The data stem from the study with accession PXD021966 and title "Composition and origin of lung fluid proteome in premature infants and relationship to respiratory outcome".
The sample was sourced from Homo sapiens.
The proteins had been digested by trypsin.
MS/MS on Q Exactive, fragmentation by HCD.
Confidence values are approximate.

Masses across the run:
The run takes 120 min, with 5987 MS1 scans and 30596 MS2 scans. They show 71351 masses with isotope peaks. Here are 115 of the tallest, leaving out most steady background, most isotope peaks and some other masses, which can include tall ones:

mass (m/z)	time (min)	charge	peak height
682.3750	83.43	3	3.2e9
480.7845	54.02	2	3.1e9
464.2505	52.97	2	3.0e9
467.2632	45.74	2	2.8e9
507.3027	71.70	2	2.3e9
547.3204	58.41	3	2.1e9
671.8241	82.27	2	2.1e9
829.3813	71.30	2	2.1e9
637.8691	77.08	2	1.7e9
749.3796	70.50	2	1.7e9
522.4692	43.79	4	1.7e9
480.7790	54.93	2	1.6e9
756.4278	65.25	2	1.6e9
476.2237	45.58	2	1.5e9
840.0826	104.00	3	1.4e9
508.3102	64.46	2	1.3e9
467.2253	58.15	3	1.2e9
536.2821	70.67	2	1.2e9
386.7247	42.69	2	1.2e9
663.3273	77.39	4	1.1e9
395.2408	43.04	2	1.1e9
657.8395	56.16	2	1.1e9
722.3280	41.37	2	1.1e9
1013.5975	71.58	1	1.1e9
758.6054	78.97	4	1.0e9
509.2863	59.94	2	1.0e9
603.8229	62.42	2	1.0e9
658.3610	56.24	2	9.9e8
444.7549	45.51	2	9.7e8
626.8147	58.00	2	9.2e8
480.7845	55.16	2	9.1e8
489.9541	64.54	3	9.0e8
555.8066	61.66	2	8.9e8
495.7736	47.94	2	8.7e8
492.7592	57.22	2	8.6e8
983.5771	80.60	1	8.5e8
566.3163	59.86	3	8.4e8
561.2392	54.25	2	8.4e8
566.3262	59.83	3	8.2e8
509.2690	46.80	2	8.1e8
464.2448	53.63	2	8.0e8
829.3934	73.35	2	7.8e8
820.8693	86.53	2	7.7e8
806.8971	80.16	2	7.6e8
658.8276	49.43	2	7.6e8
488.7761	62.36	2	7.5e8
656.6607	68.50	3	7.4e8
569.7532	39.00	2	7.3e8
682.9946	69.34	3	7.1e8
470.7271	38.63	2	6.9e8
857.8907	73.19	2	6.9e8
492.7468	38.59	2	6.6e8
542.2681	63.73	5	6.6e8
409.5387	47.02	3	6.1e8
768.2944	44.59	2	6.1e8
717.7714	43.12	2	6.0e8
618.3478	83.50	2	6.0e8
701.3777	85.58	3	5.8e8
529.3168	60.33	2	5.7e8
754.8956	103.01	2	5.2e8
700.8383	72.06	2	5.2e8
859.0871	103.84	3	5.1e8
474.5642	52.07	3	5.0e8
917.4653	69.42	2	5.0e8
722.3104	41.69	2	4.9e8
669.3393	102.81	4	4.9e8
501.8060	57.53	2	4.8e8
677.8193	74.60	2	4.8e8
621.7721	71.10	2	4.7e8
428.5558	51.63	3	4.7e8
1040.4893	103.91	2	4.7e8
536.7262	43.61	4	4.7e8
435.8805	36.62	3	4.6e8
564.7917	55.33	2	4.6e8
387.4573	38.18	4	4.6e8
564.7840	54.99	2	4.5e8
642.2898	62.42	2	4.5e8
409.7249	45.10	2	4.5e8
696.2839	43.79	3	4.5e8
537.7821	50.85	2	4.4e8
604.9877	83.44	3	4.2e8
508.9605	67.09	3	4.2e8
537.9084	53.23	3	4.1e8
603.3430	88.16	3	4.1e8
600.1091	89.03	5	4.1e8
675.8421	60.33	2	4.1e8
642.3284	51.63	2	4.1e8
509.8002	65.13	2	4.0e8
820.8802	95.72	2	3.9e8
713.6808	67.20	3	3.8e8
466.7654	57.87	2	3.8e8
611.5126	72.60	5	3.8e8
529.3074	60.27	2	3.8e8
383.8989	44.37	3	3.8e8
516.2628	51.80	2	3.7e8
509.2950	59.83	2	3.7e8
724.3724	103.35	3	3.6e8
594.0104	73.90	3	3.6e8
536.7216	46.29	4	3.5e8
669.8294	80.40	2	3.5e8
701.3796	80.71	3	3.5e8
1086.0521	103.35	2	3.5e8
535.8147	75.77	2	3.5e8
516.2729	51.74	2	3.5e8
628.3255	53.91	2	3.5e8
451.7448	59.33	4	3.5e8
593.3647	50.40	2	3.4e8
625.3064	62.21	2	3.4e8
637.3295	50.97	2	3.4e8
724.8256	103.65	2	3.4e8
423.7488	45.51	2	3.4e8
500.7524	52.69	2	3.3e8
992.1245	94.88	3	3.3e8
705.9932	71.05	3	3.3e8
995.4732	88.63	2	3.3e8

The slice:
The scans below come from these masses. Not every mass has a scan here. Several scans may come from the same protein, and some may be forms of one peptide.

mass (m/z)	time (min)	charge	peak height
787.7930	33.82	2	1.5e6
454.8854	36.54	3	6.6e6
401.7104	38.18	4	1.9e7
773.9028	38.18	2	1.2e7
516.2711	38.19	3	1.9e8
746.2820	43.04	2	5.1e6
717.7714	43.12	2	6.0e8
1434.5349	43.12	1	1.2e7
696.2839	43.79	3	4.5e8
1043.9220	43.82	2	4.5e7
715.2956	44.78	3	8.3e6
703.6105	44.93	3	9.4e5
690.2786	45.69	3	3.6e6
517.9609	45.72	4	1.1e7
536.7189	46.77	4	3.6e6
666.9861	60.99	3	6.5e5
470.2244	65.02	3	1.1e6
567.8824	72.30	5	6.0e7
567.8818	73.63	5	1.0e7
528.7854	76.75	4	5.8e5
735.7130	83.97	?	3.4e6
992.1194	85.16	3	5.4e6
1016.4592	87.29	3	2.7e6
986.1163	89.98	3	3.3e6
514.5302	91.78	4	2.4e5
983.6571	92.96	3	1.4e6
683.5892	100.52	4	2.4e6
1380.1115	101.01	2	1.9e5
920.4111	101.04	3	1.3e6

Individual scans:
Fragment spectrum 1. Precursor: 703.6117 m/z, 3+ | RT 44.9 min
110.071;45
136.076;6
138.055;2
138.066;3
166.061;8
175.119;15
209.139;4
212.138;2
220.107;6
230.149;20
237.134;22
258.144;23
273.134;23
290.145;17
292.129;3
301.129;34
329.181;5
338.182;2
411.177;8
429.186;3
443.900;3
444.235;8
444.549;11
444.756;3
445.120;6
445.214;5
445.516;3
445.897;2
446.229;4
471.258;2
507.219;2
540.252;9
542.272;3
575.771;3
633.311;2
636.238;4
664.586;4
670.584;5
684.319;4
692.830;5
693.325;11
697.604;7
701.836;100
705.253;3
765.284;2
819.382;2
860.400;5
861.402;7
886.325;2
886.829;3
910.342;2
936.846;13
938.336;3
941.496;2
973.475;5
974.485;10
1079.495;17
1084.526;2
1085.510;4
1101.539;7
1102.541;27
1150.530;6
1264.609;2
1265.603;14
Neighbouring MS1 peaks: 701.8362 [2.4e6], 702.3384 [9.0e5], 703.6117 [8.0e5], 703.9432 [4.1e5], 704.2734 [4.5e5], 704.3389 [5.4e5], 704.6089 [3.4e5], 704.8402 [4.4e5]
First choice: VHTEC[Carbamidomethyl]C[Carbamidomethyl]HGDLLEC[Carbamidomethyl]ADDR + a sodium ion in place of a proton (+21.982 Da) (site open)
Conf.: about even
Source protein: Albumin (ALB, P02768), if the peptide is right
Peak annotations:
- imm(H), 110.071
- b2, 237.134
- y2, 290.145
- y1, 175.119
- y15^2, 936.846
- p-18^3, 697.604
- y16^3, 670.584
- y5, 636.238
- a2, 209.139
- y14^2+i, 886.829
- b3, 338.182
- b15^2, 910.342
- y14^2, 886.325
- y6, 765.284

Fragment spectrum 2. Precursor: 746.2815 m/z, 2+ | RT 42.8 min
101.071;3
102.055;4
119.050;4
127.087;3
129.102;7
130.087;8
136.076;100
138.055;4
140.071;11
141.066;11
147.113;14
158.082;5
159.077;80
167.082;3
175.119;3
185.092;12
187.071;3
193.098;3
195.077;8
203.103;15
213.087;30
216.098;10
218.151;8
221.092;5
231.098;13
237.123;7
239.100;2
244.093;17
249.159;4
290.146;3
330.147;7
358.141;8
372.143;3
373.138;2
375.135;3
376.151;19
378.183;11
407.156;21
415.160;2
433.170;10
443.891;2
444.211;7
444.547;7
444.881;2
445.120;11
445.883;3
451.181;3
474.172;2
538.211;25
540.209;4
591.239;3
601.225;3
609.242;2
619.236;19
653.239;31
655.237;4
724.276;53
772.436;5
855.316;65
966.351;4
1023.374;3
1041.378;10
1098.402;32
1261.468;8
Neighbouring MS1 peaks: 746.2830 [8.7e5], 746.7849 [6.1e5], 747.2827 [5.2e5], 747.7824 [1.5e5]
First choice: ETYGE[Carbamidomethyl]MADC[Carbamidomethyl]C[Carbamidomethyl]AK
Conf.: more likely than not
Source protein: Albumin (ALB, P02768), if the peptide is right
Peak annotations:
- imm(Y), 136.076
- int(AD-28), 159.077
- y7, 855.316
- y6, 724.276
- y9, 1098.402
- y5, 653.239
- b2-18, 213.087
- y4, 538.211
- int(YGE[Carbamidomethyl]), 407.156
- b5-18, 619.236
- b3-18, 376.151
- int(GE[Carbamidomethyl]), 244.093
- a2, 203.103
- y1, 147.113
- b2, 231.098
- y3, 378.183
- b4-18, 433.170
- y8, 1041.378
- int(GE[Carbamidomethyl]-28), 216.098
- y2, 218.151
- y10, 1261.468
- y1-17, 130.087
- y1-18, 129.102
- int(YG), 221.092
- a1, 102.055
- y8-18, 1023.374
- int(AD), 187.071
- int(YG-28), 193.098
- int(GE[Carbamidomethyl]M), 375.135
- b4, 451.181

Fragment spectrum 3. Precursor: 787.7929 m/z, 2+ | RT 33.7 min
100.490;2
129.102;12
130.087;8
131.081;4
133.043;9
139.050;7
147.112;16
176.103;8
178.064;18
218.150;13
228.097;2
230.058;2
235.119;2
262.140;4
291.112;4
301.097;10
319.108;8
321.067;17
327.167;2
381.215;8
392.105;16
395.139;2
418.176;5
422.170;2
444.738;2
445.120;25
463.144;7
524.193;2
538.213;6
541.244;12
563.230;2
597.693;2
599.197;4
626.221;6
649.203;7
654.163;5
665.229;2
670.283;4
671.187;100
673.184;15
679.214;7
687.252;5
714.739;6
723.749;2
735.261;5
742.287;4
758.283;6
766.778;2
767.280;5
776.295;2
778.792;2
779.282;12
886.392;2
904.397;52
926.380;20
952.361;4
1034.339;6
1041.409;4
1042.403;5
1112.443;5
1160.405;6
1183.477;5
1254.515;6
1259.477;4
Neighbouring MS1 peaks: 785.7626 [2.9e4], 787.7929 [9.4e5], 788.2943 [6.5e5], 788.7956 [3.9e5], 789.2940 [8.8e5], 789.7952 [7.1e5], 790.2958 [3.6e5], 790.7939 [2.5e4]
First choice: C[Carbamidomethyl]C[Carbamidomethyl]AAADPHEC[Carbamidomethyl]YAK with a sodium ion in place of a proton (+21.982 Da); the site is not settled
Conf.: highly likely
Source protein: Albumin (ALB, P02768)
Peak annotations:
- b6, 671.187
- y7, 904.397
- b2, 321.067
- b3, 392.105
- y1, 147.112
- y2, 218.150
- y4, 541.244
- y1-18, 129.102
- p-17^2, 779.282
- a1, 133.043
- y1-17, 130.087
- y3, 381.215
- b11^2, 679.214
- b4, 463.144
- b9, 1034.339
- y11, 1254.515
- b12^2, 714.739
- y9, 1112.443
- y10, 1183.477
- int(PHEC[Carbamidomethyl]Y), 687.252
- y8, 1041.409
- y5, 670.283
- int(PHEC[Carbamidomethyl]), 524.193
- p-18^2, 778.792
- y7-18, 886.392
- int(PH), 235.119
- b10^2, 597.693
- int(C[Carbamidomethyl]YA), 395.139

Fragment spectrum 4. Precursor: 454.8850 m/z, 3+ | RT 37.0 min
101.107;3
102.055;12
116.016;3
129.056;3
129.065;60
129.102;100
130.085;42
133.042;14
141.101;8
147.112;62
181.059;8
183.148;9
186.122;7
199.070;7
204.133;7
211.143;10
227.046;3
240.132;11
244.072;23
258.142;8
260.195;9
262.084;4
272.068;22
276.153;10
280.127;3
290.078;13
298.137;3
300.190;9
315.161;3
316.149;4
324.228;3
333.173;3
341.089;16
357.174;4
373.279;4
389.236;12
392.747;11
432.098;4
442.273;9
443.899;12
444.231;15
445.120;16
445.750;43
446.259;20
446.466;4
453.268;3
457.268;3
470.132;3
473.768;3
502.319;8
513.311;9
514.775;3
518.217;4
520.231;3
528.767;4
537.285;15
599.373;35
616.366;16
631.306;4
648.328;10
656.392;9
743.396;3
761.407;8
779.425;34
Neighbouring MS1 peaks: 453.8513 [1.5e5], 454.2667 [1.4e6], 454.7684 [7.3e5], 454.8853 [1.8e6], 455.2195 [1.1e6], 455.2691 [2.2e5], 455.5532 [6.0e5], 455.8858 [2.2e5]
First choice: EC[Carbamidomethyl]C[Carbamidomethyl]EK[Carbamidomethyl]PLLEK
Conf.: more likely than not
Runners-up: EC[Carbamidomethyl]C[Carbamidomethyl]E[Carbamidomethyl]KPLLEK - less likely
Source protein: Albumin (ALB, P02768)
Peak annotations, assuming the first:
- y1-18, 129.102
- y1, 147.112
- y1-17, 130.085
- y5, 599.373
- b2-18, 272.068
- y8^2, 537.285
- imm(C(cam)), 133.042
- b2, 290.078
- y3, 389.236
- a1, 102.055
- y6^2, 392.747
- y2, 276.153
- y5^2, 300.190
- y4, 502.319
- y2-18, 258.142
- b3-18, 432.098
- y8-17^2, 528.767
- a2, 262.084
- imm(K), 101.107
- y7^2, 457.268
- int(PLLE), 453.268
- int(PLL), 324.228

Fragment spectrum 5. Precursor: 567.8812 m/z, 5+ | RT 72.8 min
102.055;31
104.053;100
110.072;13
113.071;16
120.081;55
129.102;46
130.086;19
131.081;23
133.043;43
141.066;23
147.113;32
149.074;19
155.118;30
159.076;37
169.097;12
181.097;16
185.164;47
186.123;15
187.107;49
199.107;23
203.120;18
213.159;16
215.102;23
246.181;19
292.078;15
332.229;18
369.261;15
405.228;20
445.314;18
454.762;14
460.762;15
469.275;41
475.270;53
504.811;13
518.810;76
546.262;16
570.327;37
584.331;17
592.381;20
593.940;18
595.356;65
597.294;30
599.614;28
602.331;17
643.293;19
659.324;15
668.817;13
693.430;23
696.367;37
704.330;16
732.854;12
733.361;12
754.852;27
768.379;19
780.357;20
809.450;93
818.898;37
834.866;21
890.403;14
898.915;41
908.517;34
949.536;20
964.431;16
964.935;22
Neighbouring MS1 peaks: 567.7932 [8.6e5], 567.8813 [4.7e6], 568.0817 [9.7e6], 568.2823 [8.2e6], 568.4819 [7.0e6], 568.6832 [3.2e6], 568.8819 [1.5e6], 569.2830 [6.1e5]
First choice: LVRPEVDVMC[Carbamidomethyl]TAFHDNEETFLK[Carbamidomethyl]K
Conf.: highly likely
Source protein: Albumin (ALB, P02768)
Peak annotations:
- imm(M), 104.053
- b7, 809.450
- b5, 595.356
- imm(F), 120.081
- int(VD-28), 187.107
- a2, 185.164
- y1-18, 129.102
- imm(C(cam)), 133.043
- y14^2, 898.915
- y13^2, 818.898
- b8, 908.517
- y1, 147.113
- imm(E), 102.055
- y14^3, 599.614
- y5, 693.430
- int(VD), 215.102
- y15^2+i, 964.935
- y4, 592.381
- b7^2, 405.228
- y1-17, 130.086
- y15^3, 643.293
- y12^2, 768.379
- y2, 332.229
- y3, 445.314
- b2, 213.159
- y15^2, 964.431
- int(MC[Carbamidomethyl]), 292.078
- y10^2, 659.324
- b3, 369.261
- b8^2, 454.762
- y14-17^2, 890.403
- imm(H), 110.072
- y11^2+i, 733.361
- y11^2, 732.854

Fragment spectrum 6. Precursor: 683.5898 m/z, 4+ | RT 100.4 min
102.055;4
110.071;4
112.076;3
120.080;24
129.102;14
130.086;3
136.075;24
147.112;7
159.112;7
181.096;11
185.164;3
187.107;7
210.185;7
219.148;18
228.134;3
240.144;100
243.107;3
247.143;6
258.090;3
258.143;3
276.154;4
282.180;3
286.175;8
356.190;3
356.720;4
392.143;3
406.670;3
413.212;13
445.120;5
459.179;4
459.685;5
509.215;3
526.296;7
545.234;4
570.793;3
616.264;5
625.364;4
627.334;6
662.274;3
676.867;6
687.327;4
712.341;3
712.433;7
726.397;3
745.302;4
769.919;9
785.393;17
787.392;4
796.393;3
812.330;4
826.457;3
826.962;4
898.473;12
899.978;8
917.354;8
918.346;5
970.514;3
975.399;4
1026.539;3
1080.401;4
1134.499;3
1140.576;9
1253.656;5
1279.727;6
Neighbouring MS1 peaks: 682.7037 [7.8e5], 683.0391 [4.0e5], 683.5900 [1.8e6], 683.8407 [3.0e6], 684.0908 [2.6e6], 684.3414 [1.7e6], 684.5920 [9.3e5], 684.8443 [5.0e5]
First choice: RMPC[Carbamidomethyl]AED[Carbamidomethyl]YLSVVLNQLC[Carbamidomethyl]VLHEK
Conf.: more likely than not
Runners-up: RMPC[Carbamidomethyl]AE[Carbamidomethyl]DYLSVVLNQLC[Carbamidomethyl]VLHEK - less likely
Source protein: Albumin (ALB, P02768), if the peptide is right
Peak annotations, assuming the first:
- imm(Y), 136.075
- y6, 785.393
- y1-18, 129.102
- y3, 413.212
- y7, 898.473
- y9, 1140.576
- y13^2, 769.919
- int(SVV), 286.175
- b7, 917.354
- y4, 526.296
- y1, 147.112
- y10^2, 627.334
- y11^2, 676.867
- y10, 1253.656
- b5, 616.264
- y14^2+i, 826.962
- imm(E), 102.055
- b6, 745.302
- y2, 276.154
- b4, 545.234
- y5, 625.364
- imm(H), 110.071
- b7^2, 459.179
- y2-18, 258.143
- y1-17, 130.086
- y8, 1026.539
- y14^2, 826.457
- y9^2, 570.793
- int(LNQ), 356.190
- y12^2, 726.397

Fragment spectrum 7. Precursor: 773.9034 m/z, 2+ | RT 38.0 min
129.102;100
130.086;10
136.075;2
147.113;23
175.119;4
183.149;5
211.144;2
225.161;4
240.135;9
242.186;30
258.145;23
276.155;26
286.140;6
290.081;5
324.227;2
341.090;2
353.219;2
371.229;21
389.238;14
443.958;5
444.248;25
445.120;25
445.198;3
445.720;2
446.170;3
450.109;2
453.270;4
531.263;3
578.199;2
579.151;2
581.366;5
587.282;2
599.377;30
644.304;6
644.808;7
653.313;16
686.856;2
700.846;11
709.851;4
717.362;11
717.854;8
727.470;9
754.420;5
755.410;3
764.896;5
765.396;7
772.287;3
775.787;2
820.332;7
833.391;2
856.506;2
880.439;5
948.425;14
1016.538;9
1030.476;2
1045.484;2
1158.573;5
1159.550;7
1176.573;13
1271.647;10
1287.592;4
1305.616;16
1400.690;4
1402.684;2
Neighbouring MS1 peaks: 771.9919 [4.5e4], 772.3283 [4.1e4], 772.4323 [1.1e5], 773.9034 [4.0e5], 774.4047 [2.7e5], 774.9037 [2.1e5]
First choice: LKEC[Carbamidomethyl]C[Carbamidomethyl]EKPLLEK
Conf.: almost certain
Source protein: Albumin (ALB, P02768)
Peak annotations:
- y1-18, 129.102
- b2, 242.186
- y5, 599.377
- y2, 276.155
- y1, 147.113
- y2-18, 258.145
- b3, 371.229
- y10^2, 653.313
- y10, 1305.616
- y3, 389.238
- b7, 948.425
- y9, 1176.573
- y11^2, 717.362
- b11^2, 700.846
- b10, 1271.647
- y1-17, 130.086
- y6, 727.470
- y8, 1016.538
- b6, 820.332
- y9-17, 1159.550
- p-17^2, 765.396
- y10-18^2+i, 644.808
- y10-18^2, 644.304
- int(PL-28), 183.149
- p-18^2, 764.896
- y5-18, 581.366
- int(EC[Carbamidomethyl]), 290.081
- b9, 1158.573
- b11, 1400.690
- b2-17, 225.161
- int(PLLE), 453.270
- b4, 531.263
- b3-18, 353.219
- y7, 856.506
- int(PL), 211.144
- int(PLL), 324.227
- int(EC[Carbamidomethyl]C[Carbamidomethyl]), 450.109
- int(EC[Carbamidomethyl]C[Carbamidomethyl]E), 579.151
- b8, 1045.484

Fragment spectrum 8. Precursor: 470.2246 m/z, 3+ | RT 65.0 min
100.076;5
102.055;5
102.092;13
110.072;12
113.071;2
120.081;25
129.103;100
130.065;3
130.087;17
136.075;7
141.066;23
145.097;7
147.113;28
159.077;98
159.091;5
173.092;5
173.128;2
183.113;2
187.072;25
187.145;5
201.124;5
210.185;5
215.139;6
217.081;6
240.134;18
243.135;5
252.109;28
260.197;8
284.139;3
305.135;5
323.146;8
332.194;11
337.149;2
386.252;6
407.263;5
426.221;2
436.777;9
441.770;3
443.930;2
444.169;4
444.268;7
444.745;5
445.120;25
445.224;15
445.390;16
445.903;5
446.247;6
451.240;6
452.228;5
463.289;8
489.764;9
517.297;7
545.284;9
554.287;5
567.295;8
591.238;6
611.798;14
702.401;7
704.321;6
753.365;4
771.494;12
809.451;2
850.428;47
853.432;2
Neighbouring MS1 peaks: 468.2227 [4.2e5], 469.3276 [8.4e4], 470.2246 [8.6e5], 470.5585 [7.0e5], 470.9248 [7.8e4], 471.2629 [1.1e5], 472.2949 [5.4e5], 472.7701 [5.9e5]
First choice: DADEKPWC[Carbamidomethyl]FIK
Conf.: almost certain
Source protein: Factor VII-activating protease (HABP2, Q14520)
Peak annotations:
- y1-18, 129.103
- a2, 159.077
- y6, 850.428
- y1, 147.113
- b2, 187.072
- imm(F), 120.081
- y1-17, 130.087
- y9^2, 611.798
- y7^2, 489.764
- y8-18^2, 545.284
- y2, 260.197
- y4, 567.295
- int(PWC[Carbamidomethyl]F), 591.238
- int(PWC[Carbamidomethyl]FI), 704.321
- imm(E), 102.055
- y3, 407.263
- imm(W), 159.091
- y8^2, 554.287
- int(PWC[Carbamidomethyl]), 444.169
- y5, 753.365

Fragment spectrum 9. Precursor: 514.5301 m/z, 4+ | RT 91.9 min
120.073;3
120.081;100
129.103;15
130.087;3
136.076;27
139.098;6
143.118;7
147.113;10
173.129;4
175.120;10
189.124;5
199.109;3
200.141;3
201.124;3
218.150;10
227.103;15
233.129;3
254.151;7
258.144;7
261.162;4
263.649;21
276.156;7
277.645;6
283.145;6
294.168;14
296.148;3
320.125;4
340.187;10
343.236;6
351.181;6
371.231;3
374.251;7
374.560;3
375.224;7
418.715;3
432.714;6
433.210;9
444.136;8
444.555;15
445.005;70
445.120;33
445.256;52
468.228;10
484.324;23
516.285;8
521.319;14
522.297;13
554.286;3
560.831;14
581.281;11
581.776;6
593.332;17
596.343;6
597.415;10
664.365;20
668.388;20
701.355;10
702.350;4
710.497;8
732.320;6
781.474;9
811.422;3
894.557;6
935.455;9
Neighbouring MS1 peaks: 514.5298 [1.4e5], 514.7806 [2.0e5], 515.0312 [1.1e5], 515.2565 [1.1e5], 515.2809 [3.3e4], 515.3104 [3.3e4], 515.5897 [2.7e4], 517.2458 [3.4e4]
First choice: RHPYFYAPELLFFAKR
Conf.: almost certain
Source protein: Albumin (ALB, P02768)
Peak annotations:
- imm(F), 120.081
- imm(Y), 136.076
- y5, 668.388
- b2, 294.168
- y4, 521.319
- y9^2, 560.831
- b9^2, 581.281
- b5, 701.355
- b7^2, 468.228
- y1, 175.120
- int(PEL), 340.187
- y6, 781.474
- b7, 935.455
- y3, 374.251
- b2-18, 276.156
- b5^2, 351.181
- y7, 894.557
- y10^2, 596.343
- b6^2, 432.714
- b4^2, 277.645
- y4^2, 261.162
- b4, 554.286

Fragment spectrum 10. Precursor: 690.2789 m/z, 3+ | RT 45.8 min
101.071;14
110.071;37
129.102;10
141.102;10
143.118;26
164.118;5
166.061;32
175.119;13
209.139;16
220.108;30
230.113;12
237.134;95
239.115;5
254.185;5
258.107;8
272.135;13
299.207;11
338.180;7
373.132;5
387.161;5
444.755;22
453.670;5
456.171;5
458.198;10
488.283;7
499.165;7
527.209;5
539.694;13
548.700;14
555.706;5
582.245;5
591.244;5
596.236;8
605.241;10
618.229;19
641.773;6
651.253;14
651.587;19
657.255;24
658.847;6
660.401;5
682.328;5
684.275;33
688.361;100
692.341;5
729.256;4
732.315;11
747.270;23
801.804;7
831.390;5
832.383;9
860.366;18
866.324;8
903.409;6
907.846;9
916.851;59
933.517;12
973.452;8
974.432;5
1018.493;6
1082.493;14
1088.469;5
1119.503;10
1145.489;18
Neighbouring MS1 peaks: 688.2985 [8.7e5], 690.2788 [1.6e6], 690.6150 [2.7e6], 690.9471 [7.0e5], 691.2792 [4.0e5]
First choice: VHTEC[Carbamidomethyl]C[Carbamidomethyl]HGDLLEC[Carbamidomethyl]ADD[Dehydrated]R
Conf.: highly likely
Source protein: Albumin (ALB, P02768)
Peak annotations:
- b2, 237.134
- y15^2, 916.851
- imm(H), 110.071
- p-18^3, 684.275
- y16^3, 657.255
- y6, 747.270
- y5, 618.229
- y10, 1145.489
- a2, 209.139
- b9^2, 548.700
- y1, 175.119
- b9-18^2, 539.694
- y2, 272.135
- b10^2, 605.241
- y4, 458.198
- y15-18^2, 907.846
- b10-18^2, 596.236
- y14^2, 866.324
- b3, 338.180
- y13^2, 801.804
- y11^2, 641.773
- int(HT), 239.115
- y9, 1088.469
- b7-18^2, 453.670
- y3, 387.161
- y6-18, 729.256

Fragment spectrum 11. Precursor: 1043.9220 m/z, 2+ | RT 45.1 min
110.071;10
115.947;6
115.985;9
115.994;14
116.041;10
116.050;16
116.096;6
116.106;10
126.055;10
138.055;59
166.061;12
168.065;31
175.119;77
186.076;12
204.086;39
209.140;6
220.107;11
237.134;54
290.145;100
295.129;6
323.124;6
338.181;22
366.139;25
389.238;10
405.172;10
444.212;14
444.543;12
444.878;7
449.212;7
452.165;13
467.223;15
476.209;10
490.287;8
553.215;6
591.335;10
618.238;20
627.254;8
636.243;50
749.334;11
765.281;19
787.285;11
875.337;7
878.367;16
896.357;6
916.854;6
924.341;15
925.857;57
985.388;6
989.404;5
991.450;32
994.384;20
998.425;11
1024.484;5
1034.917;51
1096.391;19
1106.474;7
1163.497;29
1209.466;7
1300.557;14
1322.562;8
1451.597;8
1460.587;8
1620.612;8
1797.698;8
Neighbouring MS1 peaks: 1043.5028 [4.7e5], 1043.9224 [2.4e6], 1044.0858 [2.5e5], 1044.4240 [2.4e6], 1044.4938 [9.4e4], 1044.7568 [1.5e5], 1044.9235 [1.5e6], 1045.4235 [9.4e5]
Compared with scan 10, the neutral mass is about 18.01 Da heavier. Recurring here: that scan's b2, b3 and y1. Moved by the same mass: that scan's y2 to 290.145, y3 to 405.172, y4 to 476.209, y5 to 636.243, y6 to 765.281.
First choice: VHTEC[Carbamidomethyl]C[Carbamidomethyl]HGDLLEC[Carbamidomethyl]ADDR
Conf.: almost certain
Source protein: Albumin (ALB, P02768)
Peak annotations:
- y2, 290.145
- y1, 175.119
- y15^2, 925.857
- b2, 237.134
- p-18^2, 1034.917
- y5, 636.243
- y8, 991.450
- y10, 1163.497
- b3, 338.181
- y16^2, 994.384
- y6, 765.281
- b9, 1096.391
- y7, 878.367
- b7, 924.341
- b4, 467.223
- y11, 1300.557
- b6, 787.285
- y3, 405.172
- imm(H), 110.071
- y4, 476.209
- y12, 1460.587
- b5, 627.254
- b12, 1451.597
- b15, 1797.698
- b11, 1322.562
- y13, 1620.612
- b4-18, 449.212
- y9, 1106.474
- y14^2, 875.337
- b10, 1209.466
- y16-18^2, 985.388
- y15-18^2, 916.854
- a2, 209.140

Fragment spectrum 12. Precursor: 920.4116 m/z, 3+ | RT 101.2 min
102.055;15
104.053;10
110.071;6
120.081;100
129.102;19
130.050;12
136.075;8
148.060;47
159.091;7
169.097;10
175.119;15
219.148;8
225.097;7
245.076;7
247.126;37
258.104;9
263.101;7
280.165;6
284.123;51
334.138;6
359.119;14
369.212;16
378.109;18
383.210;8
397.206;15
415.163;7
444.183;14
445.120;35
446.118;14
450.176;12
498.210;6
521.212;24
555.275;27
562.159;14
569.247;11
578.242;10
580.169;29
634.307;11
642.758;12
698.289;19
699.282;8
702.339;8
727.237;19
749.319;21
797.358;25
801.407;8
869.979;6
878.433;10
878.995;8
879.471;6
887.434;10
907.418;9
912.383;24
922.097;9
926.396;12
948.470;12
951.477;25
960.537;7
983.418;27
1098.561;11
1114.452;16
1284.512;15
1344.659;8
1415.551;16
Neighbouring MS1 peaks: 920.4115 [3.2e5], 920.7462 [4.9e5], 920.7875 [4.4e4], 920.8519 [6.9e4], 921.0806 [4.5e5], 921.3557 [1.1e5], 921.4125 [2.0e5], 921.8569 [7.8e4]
First choice: SHC[Carbamidomethyl]IAEVENDEMPADLPSLAADFVE
Conf.: almost certain
Source protein: Albumin (ALB, P02768)
Peak annotations:
- imm(F), 120.081
- int(PAD), 284.123
- y1, 148.060
- y2, 247.126
- int(PSLAAD), 555.275
- b7, 797.358
- b6, 698.289
- int(PSLA), 369.212
- b12, 1415.551
- b11, 1284.512
- int(PADL), 397.206
- imm(E), 102.055
- int(END), 359.119
- y1-18, 130.050
- y9, 948.470
- b11^2, 642.758
- b8, 926.396
- b5, 569.247
- imm(M), 104.053
- b10^2, 578.242
- y13, 1344.659
- b2, 225.097
- int(MPAD), 415.163
- b4, 498.210
- int(ADF), 334.138
- imm(H), 110.071

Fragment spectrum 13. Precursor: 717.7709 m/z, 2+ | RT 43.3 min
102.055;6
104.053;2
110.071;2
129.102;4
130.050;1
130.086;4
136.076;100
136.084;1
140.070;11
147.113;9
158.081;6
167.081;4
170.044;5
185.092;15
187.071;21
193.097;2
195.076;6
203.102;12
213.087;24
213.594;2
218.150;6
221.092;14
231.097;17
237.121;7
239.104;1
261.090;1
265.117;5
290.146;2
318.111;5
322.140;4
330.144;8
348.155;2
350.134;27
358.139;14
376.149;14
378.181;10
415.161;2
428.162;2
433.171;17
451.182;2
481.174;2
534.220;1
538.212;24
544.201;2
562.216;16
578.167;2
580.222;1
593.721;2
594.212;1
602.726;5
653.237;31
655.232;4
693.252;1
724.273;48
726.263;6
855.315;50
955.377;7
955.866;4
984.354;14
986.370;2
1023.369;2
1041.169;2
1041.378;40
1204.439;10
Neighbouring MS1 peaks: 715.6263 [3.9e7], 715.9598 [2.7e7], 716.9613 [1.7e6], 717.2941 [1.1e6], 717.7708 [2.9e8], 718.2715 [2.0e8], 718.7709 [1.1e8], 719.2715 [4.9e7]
First choice: ETYGEMADC[Carbamidomethyl]C[Carbamidomethyl]AK
Conf.: almost certain
Source protein: Albumin (ALB, P02768)
Peak annotations:
- imm(Y), 136.076
- y7, 855.315
- y6, 724.273
- y9, 1041.378
- y5, 653.237
- int(YGE), 350.134
- y4, 538.212
- b2-18, 213.087
- int(GE), 187.071
- b2, 231.097
- b4-18, 433.171
- b5-18, 562.216
- b3-18, 376.149
- y8, 984.354
- int(YG), 221.092
- a2, 203.102
- y10, 1204.439
- y3, 378.181
- y1, 147.113
- int(TY-28), 237.121
- a1, 102.055
- y2, 218.150
- y10^2, 602.726
- int(GEM), 318.111
- int(TY), 265.117
- y1-17, 130.086
- y1-18, 129.102
- int(TYG), 322.140
- int(YGEM), 481.174
- y7^2, 428.162
- y10-18^2, 593.721
- y9-18, 1023.369
- b4, 451.182
- int(YG-28), 193.097
- imm(M), 104.053
- y10-17^2, 594.212
- b6-18, 693.252
- b5, 580.222
- int(EM), 261.090

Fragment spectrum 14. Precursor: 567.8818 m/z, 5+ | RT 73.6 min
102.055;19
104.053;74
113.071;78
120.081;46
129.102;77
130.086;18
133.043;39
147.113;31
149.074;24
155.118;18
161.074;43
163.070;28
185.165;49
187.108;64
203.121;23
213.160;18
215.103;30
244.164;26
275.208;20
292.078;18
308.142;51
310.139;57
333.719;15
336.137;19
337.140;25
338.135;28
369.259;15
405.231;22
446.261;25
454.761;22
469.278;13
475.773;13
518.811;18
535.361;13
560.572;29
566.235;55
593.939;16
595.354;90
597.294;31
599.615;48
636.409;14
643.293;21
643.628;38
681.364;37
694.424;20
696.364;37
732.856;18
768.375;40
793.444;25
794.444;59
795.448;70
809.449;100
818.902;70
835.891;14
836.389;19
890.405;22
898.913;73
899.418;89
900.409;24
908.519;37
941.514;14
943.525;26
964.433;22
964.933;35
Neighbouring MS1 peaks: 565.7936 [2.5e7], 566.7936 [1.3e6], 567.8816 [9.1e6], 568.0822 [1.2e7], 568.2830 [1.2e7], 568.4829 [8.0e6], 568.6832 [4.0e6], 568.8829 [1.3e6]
First choice: LVRPEVDVMC[Carbamidomethyl]TAFH[Carbamidomethyl]DNEETFLKK
Conf.: about even
Runners-up: LVRPEVDVMC[Carbamidomethyl]TAFHDNEE[Carbamidomethyl]TFLKK - less likely; LVRPEVDVMC[Carbamidomethyl]TAFHDNE[Carbamidomethyl]ETFLKK - less likely; LVRPEVDVMC[Carbamidomethyl]TAFHD[Carbamidomethyl]NEETFLKK - less likely
Source protein: Albumin (ALB, P02768), if the peptide is right
Peak annotations, assuming the first:
- b7, 809.449
- b5, 595.354
- y14^2+i, 899.418
- y1-18, 129.102
- imm(M), 104.053
- y14^2, 898.913
- y13^2, 818.902
- a2, 185.165
- y14^3, 599.615
- imm(F), 120.081
- y12^2, 768.375
- imm(C(cam)), 133.043
- y15^3+i, 643.628
- b8, 908.519
- y15^2+i, 964.933
- y1, 147.113
- b7^2, 405.231
- y14-17^2, 890.405
- b8^2, 454.761
- y15^2, 964.433
- y15^3, 643.293
- b6, 694.424
- y2, 275.208
- imm(E), 102.055
- y11^2, 732.856
- y1-17, 130.086
- b2, 213.160
- b3, 369.259
- y5, 636.409
- y4, 535.361

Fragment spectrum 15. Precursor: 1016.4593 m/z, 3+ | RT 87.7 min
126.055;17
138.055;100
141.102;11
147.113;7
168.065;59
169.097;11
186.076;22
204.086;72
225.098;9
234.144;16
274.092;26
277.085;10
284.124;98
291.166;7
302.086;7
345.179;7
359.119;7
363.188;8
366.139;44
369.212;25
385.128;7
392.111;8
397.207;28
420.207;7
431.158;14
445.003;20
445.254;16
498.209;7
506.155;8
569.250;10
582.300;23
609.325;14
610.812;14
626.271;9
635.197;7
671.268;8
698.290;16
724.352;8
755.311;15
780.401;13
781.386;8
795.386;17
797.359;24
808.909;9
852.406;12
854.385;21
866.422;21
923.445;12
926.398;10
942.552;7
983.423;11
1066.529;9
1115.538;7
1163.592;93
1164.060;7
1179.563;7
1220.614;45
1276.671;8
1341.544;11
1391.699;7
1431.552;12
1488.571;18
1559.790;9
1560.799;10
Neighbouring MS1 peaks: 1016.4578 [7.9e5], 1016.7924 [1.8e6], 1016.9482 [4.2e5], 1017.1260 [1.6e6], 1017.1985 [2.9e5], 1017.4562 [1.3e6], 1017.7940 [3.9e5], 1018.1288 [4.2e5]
First choice: SHC[Carbamidomethyl]IAEVE[Carbamidomethyl]NDEM[Oxidation]PADLPSLAADFVESK
Conf.: less likely
Runners-up: SHC[Carbamidomethyl]IAEVENDE[Carbamidomethyl]M[Oxidation]PADLPSLAADFVESK - less likely; SHC[Carbamidomethyl]IAE[Carbamidomethyl]VENDEM[Oxidation]PADLPSLAADFVESK - less likely; SHC[Carbamidomethyl]IAEVEND[Carbamidomethyl]EM[Oxidation]PADLPSLAADFVESK - less likely
Source protein: Albumin (ALB, P02768), if the peptide is right
Peak annotations, assuming the first:
- int(PAD), 284.124
- y11, 1163.592
- int(PADL), 397.207
- int(PSLA), 369.212
- b7, 797.359
- y11^2, 582.300
- y8, 866.422
- b12, 1488.571
- y7, 795.386
- b6, 698.290
- y2, 234.144
- y5, 609.325
- int(M[Oxidation]PAD), 431.158
- y15^2, 780.401
- b8, 983.423
- b11, 1341.544
- y15+i, 1560.799
- b5, 569.250
- y15, 1559.790
- y10, 1066.529
- b2, 225.098
- y12, 1276.671
- y3, 363.188
- int(NDEM[Oxidation]), 506.155
- y6, 724.352
- b11^2, 671.268
- int(DEM[Oxidation]), 392.111
- y13, 1391.699
- b3, 385.128
- b4, 498.209
- y3-18, 345.179
- y1, 147.113
- int(NDE), 359.119

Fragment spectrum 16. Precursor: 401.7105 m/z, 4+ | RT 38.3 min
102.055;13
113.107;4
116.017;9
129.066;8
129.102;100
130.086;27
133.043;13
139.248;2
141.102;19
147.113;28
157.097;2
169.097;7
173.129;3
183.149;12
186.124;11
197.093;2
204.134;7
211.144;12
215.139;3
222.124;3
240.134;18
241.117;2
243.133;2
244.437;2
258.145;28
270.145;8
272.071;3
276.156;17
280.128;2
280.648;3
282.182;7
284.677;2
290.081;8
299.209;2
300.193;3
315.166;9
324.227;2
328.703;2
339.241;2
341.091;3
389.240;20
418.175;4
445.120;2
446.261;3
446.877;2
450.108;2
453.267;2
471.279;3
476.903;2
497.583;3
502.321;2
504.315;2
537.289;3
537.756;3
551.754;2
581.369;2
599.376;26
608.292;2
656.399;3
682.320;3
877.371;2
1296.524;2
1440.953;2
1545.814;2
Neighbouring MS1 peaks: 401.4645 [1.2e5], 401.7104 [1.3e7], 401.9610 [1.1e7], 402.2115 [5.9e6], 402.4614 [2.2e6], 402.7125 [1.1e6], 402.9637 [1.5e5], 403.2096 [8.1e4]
Compared with scan 7, this peptide measures about 57.02 Da heavier. Recurring here: that scan's y1, y2, y3 and y5. Moved by the same mass: that scan's b2 to 299.209, b6 to 877.371.
First choice: [Carbamidomethyl]-LKEC[Carbamidomethyl]C[Carbamidomethyl]EKPLLEK
Conf.: more likely than not
Source protein: Albumin (ALB, P02768), if the peptide is right
Peak annotations:
- y1-18, 129.102
- y1, 147.113
- y2-18, 258.145
- y1-17, 130.086
- y5, 599.376
- y3, 389.240
- b2-18^2, 141.102
- y2, 276.156
- imm(E), 102.055
- imm(C(cam)), 133.043
- b2-17, 282.182
- int(KEC[Carbamidomethyl]), 418.175
- y5^2, 300.193
- int(KPL), 339.241
- b8^2, 551.754
- y5-18, 581.369
- y4, 502.321
- int(PLL), 324.227
- b9^2, 608.292
- b6, 877.371
- b2, 299.209

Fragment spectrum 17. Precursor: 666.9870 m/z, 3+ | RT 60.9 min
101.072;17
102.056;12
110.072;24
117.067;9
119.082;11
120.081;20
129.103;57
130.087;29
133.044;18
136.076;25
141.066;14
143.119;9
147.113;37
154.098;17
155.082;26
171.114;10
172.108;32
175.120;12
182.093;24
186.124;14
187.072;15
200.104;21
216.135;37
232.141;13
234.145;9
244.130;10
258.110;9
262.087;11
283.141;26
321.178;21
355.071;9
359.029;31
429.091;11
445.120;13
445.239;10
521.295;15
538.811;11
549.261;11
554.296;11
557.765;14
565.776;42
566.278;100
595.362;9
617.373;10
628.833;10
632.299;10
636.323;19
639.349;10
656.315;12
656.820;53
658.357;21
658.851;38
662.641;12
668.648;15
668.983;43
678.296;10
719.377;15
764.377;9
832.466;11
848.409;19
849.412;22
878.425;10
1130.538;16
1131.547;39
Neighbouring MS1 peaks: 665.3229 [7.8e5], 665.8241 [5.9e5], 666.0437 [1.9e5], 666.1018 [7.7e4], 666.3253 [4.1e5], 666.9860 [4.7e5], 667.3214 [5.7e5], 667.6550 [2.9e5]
First choice: [Carbamidomethyl]-ADLAKYIC[Carbamidomethyl]ENQDSISSK
Conf.: less likely
Runners-up: ADLAK[Carbamidomethyl]YIC[Carbamidomethyl]ENQDSISSK - less likely
Source protein: Albumin (ALB, P02768), if the peptide is right
Peak annotations, assuming the first:
- y1-18, 129.103
- y2-18, 216.135
- y1, 147.113
- y1-17, 130.087
- imm(Y), 136.076
- y3, 321.178
- y6, 636.323
- imm(C(cam)), 133.044
- a1, 101.072
- y5, 521.295
- b6, 719.377
- imm(E), 102.056
- b7, 832.466
- y8, 878.425
- y2, 234.145
- y7, 764.377

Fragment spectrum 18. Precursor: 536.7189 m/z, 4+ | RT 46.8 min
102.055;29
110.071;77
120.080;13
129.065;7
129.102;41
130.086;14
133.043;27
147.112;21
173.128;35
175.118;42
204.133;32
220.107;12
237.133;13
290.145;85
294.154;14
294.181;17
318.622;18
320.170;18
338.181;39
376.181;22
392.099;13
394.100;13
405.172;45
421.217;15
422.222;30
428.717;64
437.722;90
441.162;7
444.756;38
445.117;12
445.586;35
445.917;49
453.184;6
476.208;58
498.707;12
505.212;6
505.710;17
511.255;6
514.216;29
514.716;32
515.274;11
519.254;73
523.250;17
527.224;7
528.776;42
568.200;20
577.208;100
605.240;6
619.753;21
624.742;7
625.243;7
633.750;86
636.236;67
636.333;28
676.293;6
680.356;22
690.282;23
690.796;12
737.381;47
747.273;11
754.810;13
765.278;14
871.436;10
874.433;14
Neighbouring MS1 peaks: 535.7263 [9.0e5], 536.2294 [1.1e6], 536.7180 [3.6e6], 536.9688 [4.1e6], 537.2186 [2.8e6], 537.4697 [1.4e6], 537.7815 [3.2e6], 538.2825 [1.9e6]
Relative to scan 11, the neutral mass is about 57.02 Da heavier. The peaks in common include scan 11's b2, b3, y1, y2, y3, y4, y5 and y6.
First choice: VHTEC[Carbamidomethyl]C[Carbamidomethyl]H[Carbamidomethyl]GDLLEC[Carbamidomethyl]ADDR
Conf.: about even
Runners-up: VHTE[Carbamidomethyl]C[Carbamidomethyl]C[Carbamidomethyl]HGDLLEC[Carbamidomethyl]ADDR - less likely; VHTEC[Carbamidomethyl]C[Carbamidomethyl]HGD[Carbamidomethyl]LLEC[Carbamidomethyl]ADDR - less likely
Source protein: Albumin (ALB, P02768), if the peptide is right
Peak annotations, assuming the first:
- b9^2, 577.208
- b10^2, 633.750
- y2, 290.145
- imm(H), 110.071
- y5, 636.236
- y4, 476.208
- y3, 405.172
- y1, 175.118
- b3, 338.181
- imm(E), 102.055
- imm(C(cam)), 133.043
- b11^2, 690.282
- b9-18^2, 568.200
- y5^2, 318.622
- b3-18, 320.170
- y6, 765.278
- b12^2, 754.810
- b2, 237.133
- y6-18, 747.273
- b10-18^2+i, 625.243
- b10-18^2, 624.742

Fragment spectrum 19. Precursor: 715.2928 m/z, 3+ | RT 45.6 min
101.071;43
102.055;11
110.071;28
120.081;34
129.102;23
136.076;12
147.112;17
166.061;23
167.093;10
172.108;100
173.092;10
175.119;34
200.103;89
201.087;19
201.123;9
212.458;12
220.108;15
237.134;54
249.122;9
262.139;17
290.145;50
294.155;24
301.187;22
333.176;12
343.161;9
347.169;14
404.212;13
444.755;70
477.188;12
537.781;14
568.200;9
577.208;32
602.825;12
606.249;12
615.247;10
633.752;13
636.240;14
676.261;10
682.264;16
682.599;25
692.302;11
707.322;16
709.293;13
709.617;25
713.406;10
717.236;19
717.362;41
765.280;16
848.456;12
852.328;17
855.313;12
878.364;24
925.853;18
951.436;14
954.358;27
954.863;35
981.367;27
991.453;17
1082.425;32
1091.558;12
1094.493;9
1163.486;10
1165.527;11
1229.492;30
Relative to scan 11, the neutral mass is about 57.03 Da heavier. The peaks in common include that scan's b2, y1, y2, y5, y6, y7, y8 and y10. Moved by the same mass, divided by the ion's charge: scan 11's b7 to 981.367, y15^2 to 954.358.
First choice: VHTEC[Carbamidomethyl]C[Carbamidomethyl]H[Carbamidomethyl]GDLLEC[Carbamidomethyl]ADDR
Conf.: about even
Runners-up: VHTE[Carbamidomethyl]C[Carbamidomethyl]C[Carbamidomethyl]HGDLLEC[Carbamidomethyl]ADDR - less likely
Source protein: Albumin (ALB, P02768), if the peptide is right
Peak annotations, assuming the first:
- b2, 237.134
- y2, 290.145
- y15^2+i, 954.863
- y1, 175.119
- b9^2, 577.208
- imm(H), 110.071
- b7, 981.367
- y15^2, 954.358
- p-17^3, 709.617
- y16^3+i, 682.599
- y7, 878.364
- y8, 991.453
- y6, 765.280
- y16^3, 682.264
- y5, 636.240
- p-18^3, 709.293
- b10^2, 633.752
- imm(E), 102.055
- y10, 1163.486
- b9-18^2, 568.200

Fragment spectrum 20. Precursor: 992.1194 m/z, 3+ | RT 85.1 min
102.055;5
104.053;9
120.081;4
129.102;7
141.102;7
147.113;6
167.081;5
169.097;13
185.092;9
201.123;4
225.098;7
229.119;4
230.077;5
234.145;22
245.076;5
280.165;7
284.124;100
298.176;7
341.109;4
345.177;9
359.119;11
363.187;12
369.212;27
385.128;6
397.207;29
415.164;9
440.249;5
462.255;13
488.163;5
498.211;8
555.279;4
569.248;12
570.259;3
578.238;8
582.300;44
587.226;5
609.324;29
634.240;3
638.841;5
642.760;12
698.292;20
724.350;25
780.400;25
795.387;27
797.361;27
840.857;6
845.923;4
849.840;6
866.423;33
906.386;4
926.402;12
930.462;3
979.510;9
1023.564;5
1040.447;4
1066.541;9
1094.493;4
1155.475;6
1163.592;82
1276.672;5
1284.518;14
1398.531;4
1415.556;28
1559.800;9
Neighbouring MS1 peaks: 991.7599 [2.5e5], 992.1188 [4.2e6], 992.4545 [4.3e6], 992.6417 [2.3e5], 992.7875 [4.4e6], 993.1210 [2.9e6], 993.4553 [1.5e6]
Compared with scan 12, the neutral mass is about 215.12 Da heavier. Shared peaks include that scan's b5, b6, b7, b8, b10^2, b11, b11^2 and b12. Moved by the same mass: scan 12's y1 to 363.187 (y3 here), y2 to 462.255 (y4 here), y9 to 1163.592 (y11 here), y13 to 1559.800 (y15 here).
First choice: SHC[Carbamidomethyl]IAEVENDEMPADLPSLAADFVESK
Conf.: almost certain
Source protein: Albumin (ALB, P02768)
Peak annotations:
- int(PAD), 284.124
- y11, 1163.592
- y11^2, 582.300
- y8, 866.423
- int(PADL), 397.207
- y5, 609.324
- b12, 1415.556
- y7, 795.387
- int(PSLA), 369.212
- b7, 797.361
- y6, 724.350
- y15^2, 780.400
- y2, 234.145
- b6, 698.292
- b11, 1284.518
- y4, 462.255
- int(PA), 169.097
- b5, 569.248
- b8, 926.402
- y3, 363.187
- b11^2, 642.760
- int(END), 359.119
- y9, 979.510
- y10, 1066.541
- imm(M), 104.053
- y3-18, 345.177
- y15, 1559.800
- int(PS), 185.092
- int(MPAD), 415.164
- b4, 498.211
- b10^2, 578.238
- int(LPS), 298.176
- int(PA-28), 141.102
- b2, 225.098
- y1-18, 129.102
- int(LPS-18), 280.165
- y1, 147.113
- b15^2, 849.840
- b3, 385.128
- b10, 1155.475
- int(PS-18), 167.081
- int(ND), 230.077
- y12^2, 638.841
- int(ENDE), 488.163
- y12, 1276.672
- int(DE), 245.076
- imm(E), 102.055
- int(PSLAA), 440.249
- b9, 1040.447
- int(EV), 229.119
- int(END-18), 341.109
- y16^2, 845.923
- b12-17, 1398.531
- imm(F), 120.081
- b16^2, 906.386
- int(SL), 201.123
- int(PSLAAD), 555.279

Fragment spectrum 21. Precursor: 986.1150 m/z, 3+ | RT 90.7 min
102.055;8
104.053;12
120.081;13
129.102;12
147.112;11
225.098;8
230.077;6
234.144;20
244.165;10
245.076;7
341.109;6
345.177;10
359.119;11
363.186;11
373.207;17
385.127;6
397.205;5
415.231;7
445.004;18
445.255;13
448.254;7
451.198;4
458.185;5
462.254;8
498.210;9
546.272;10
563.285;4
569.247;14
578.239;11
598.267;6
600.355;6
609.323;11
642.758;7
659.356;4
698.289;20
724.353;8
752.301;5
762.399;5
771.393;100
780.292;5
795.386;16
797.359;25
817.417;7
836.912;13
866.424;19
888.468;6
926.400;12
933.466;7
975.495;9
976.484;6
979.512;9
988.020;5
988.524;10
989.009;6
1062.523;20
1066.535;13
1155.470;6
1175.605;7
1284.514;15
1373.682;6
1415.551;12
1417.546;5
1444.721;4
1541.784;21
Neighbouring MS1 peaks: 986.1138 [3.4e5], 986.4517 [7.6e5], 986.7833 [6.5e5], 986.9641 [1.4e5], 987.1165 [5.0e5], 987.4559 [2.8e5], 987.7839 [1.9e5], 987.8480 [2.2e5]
Compared with scan 20, this peptide measures about 18.01 Da lighter. The peaks in common include scan 20's y3, y4, y5, y6, y7, y8, y9 and y10. Moved by the same mass, divided by the ion's charge: scan 20's y15 to 1541.784, y15^2 to 771.393, y16^2 to 836.912.
First choice: SHC[Carbamidomethyl]IAEVENDEMPAD[Dehydrated]LPSLAADFVESK
Conf.: highly likely
Source protein: Albumin (ALB, P02768)
Peak annotations:
- y15^2, 771.393
- b7, 797.359
- y15, 1541.784
- y2, 234.144
- b6, 698.289
- y8, 866.424
- y7, 795.386
- b11, 1284.514
- b5, 569.247
- imm(F), 120.081
- y10, 1066.535
- y16^2, 836.912
- b8, 926.400
- b12, 1415.551
- y1-18, 129.102
- imm(M), 104.053
- y3, 363.186
- y5, 609.323
- b10^2, 578.239
- y1, 147.112
- int(END), 359.119
- y3-18, 345.177
- y9, 979.512
- b4, 498.210
- y6, 724.353
- y4, 462.254
- b2, 225.098
- imm(E), 102.055
- int(DE), 245.076
- b11^2, 642.758
- int(ND), 230.077
- y13, 1373.682
- int(END-18), 341.109
- b10, 1155.470
- b3, 385.127
- int(VEND), 458.185
- int(PAD[Dehydrated]LPS), 563.285
- y14, 1444.721

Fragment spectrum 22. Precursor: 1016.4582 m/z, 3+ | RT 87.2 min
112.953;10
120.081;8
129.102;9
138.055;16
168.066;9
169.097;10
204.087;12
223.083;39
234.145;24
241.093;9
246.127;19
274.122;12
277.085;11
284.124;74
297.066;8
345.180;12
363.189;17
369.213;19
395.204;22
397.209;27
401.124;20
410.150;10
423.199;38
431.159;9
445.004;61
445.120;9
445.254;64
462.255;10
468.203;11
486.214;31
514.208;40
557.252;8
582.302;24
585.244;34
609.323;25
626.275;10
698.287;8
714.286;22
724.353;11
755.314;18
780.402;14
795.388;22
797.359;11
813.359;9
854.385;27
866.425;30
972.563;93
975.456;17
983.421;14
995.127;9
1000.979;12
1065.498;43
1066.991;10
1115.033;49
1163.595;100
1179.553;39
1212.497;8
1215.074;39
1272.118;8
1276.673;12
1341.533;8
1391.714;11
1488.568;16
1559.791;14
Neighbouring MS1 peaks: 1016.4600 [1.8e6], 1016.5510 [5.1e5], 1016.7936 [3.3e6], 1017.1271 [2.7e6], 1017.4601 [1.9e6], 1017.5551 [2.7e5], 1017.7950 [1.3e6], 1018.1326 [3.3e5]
Against scan 20, this peptide measures about 73.02 Da heavier. Recurring here: that scan's y6, y7, y8, y11, y11^2, y12, y15 and y15^2. Shifted by that mass: scan 20's b12 to 1488.568.
First choice: SH[Carbamidomethyl]C[Carbamidomethyl]IAEVENDEM[Oxidation]PADLPSLAADFVESK
Conf.: about even
Runners-up: [Carbamidomethyl]-SHC[Carbamidomethyl]IAEVENDEM[Oxidation]PADLPSLAADFVESK - less likely
Source protein: Albumin (ALB, P02768), if the peptide is right
Peak annotations, assuming the first:
- y11, 1163.595
- int(PAD), 284.124
- y8, 866.425
- b7, 854.385
- int(PADL), 397.209
- y5, 609.323
- y2, 234.145
- y11^2, 582.302
- y7, 795.388
- int(PSLA), 369.213
- b6, 755.314
- y3, 363.189
- b12, 1488.568
- b8, 983.421
- y15^2, 780.402
- y15, 1559.791
- y12, 1276.673
- y3-18, 345.180
- int(H[Carbamidomethyl]C[Carbamidomethyl]I), 468.203
- y6, 724.353
- y13, 1391.714
- y4, 462.255
- b5, 626.275
- p-64^3, 995.127
- y1-18, 129.102
- int(M[Oxidation]PAD), 431.159
- b11, 1341.533
- b10, 1212.497
- imm(F), 120.081

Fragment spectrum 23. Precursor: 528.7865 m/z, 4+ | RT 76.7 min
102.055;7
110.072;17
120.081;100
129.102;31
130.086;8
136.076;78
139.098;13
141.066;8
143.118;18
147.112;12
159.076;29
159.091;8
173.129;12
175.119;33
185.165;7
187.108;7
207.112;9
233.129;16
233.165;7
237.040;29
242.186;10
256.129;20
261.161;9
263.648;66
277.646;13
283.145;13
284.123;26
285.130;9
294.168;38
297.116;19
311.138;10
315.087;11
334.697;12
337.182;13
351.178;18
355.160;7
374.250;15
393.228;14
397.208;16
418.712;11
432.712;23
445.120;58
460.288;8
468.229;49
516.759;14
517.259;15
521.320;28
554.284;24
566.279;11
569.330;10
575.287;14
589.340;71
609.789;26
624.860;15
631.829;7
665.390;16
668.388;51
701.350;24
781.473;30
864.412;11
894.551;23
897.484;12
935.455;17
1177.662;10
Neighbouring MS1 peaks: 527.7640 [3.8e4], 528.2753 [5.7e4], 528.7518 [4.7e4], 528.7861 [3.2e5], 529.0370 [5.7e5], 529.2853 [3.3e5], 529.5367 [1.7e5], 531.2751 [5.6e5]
Compared with scan 9, this peptide measures about 57.03 Da heavier. Recurring here: scan 9's b7^2, y1, y3, y4, y4^2, y5, y6 and y7. Moved by the same mass, divided by the ion's charge: scan 9's b9^2 to 609.789, y9^2 to 589.340, y10^2 to 624.860.
First choice: RHPYFYAPE[Carbamidomethyl]LLFFAKR
Conf.: highly likely
Source protein: Albumin (ALB, P02768)
Peak annotations:
- imm(F), 120.081
- imm(Y), 136.076
- y9^2, 589.340
- y5, 668.388
- b7^2, 468.229
- b2, 294.168
- y1, 175.119
- y6, 781.473
- y4, 521.320
- int(PE[Carbamidomethyl]), 284.123
- b9^2, 609.789
- b4, 554.284
- b5, 701.350
- y7, 894.551
- b6^2, 432.712
- int(PE[Carbamidomethyl]-28), 256.129
- b5^2, 351.178
- imm(H), 110.072
- b7, 935.455
- int(PE[Carbamidomethyl]L), 397.208
- y3, 374.250
- y10^2, 624.860
- b8^2+i, 517.259
- b8^2, 516.759
- y9^3, 393.228
- b4^2, 277.646
- int(YF-28), 283.145
- y5^2, 334.697
- b6, 864.412
- int(YF), 311.138
- y9, 1177.662
- y4^2, 261.161
- b3-18^2, 187.108
- int(APE[Carbamidomethyl]), 355.160

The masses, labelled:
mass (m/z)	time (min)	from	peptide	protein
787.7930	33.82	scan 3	C[Carbamidomethyl]C[Carbamidomethyl]AAADPHEC[Carbamidomethyl]YAK with a sodium ion in place of a proton (+21.982 Da) (unlocalised)	ALB
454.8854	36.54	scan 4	EC[Carbamidomethyl]C[Carbamidomethyl]EK[Carbamidomethyl]PLLEK (site uncertain)	ALB
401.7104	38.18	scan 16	[Carbamidomethyl]-LKEC[Carbamidomethyl]C[Carbamidomethyl]EKPLLEK (uncertain)	ALB, if the peptide is right
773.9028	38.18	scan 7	LKEC[Carbamidomethyl]C[Carbamidomethyl]EKPLLEK	ALB
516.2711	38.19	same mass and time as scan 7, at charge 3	LKEC[Carbamidomethyl]C[Carbamidomethyl]EKPLLEK	ALB
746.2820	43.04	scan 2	ETYGE[Carbamidomethyl]MADC[Carbamidomethyl]C[Carbamidomethyl]AK (uncertain)	ALB, if the peptide is right
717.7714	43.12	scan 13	ETYGEMADC[Carbamidomethyl]C[Carbamidomethyl]AK	ALB
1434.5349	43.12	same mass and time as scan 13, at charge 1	ETYGEMADC[Carbamidomethyl]C[Carbamidomethyl]AK	ALB
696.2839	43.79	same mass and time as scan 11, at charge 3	VHTEC[Carbamidomethyl]C[Carbamidomethyl]HGDLLEC[Carbamidomethyl]ADDR	ALB
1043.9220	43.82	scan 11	VHTEC[Carbamidomethyl]C[Carbamidomethyl]HGDLLEC[Carbamidomethyl]ADDR	ALB
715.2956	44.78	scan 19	VHTEC[Carbamidomethyl]C[Carbamidomethyl]H[Carbamidomethyl]GDLLEC[Carbamidomethyl]ADDR (uncertain)	ALB, if the peptide is right
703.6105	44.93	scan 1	VHTEC[Carbamidomethyl]C[Carbamidomethyl]HGDLLEC[Carbamidomethyl]ADDR with a sodium ion in place of a proton (+21.982 Da); the site is not settled (only a guess)	ALB, if the peptide is right
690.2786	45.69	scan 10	VHTEC[Carbamidomethyl]C[Carbamidomethyl]HGDLLEC[Carbamidomethyl]ADD[Dehydrated]R	ALB
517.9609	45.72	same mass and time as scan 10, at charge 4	VHTEC[Carbamidomethyl]C[Carbamidomethyl]HGDLLEC[Carbamidomethyl]ADD[Dehydrated]R	ALB
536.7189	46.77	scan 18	VHTEC[Carbamidomethyl]C[Carbamidomethyl]H[Carbamidomethyl]GDLLEC[Carbamidomethyl]ADDR (uncertain)	ALB, if the peptide is right
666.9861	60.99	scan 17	[Carbamidomethyl]-ADLAKYIC[Carbamidomethyl]ENQDSISSK (only a guess)	ALB, if the peptide is right
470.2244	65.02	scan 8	DADEKPWC[Carbamidomethyl]FIK	HABP2
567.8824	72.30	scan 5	LVRPEVDVMC[Carbamidomethyl]TAFHDNEETFLK[Carbamidomethyl]K	ALB
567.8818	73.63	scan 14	LVRPEVDVMC[Carbamidomethyl]TAFH[Carbamidomethyl]DNEETFLKK (only a guess)	ALB, if the peptide is right
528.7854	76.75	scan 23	RHPYFYAPE[Carbamidomethyl]LLFFAKR	ALB
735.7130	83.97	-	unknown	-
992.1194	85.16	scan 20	SHC[Carbamidomethyl]IAEVENDEMPADLPSLAADFVESK	ALB
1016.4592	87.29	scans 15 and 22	SH[Carbamidomethyl]C[Carbamidomethyl]IAEVENDEM[Oxidation]PADLPSLAADFVESK (uncertain)	ALB, if the peptide is right
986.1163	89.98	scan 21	SHC[Carbamidomethyl]IAEVENDEMPAD[Dehydrated]LPSLAADFVESK	ALB
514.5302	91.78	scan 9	RHPYFYAPELLFFAKR	ALB
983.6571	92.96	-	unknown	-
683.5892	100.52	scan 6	RMPC[Carbamidomethyl]AED[Carbamidomethyl]YLSVVLNQLC[Carbamidomethyl]VLHEK (uncertain)	ALB, if the peptide is right
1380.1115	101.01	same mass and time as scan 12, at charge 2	SHC[Carbamidomethyl]IAEVENDEMPADLPSLAADFVE	ALB
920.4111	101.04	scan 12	SHC[Carbamidomethyl]IAEVENDEMPADLPSLAADFVE	ALB

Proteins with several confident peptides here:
- Scans 3, 4, 5, 7, 9, 10, 11, 12, 13, 20, 21 and 23: 9 peptides of Albumin (ALB, P02768). These scans cover residues 106-117, 139-161, 169-184, 265-281, 299-337 and 384-396 of its 609 residues. Scans 1, 2, 6, 14, 15, 16, 17, 18, 19 and 22 may belong here too.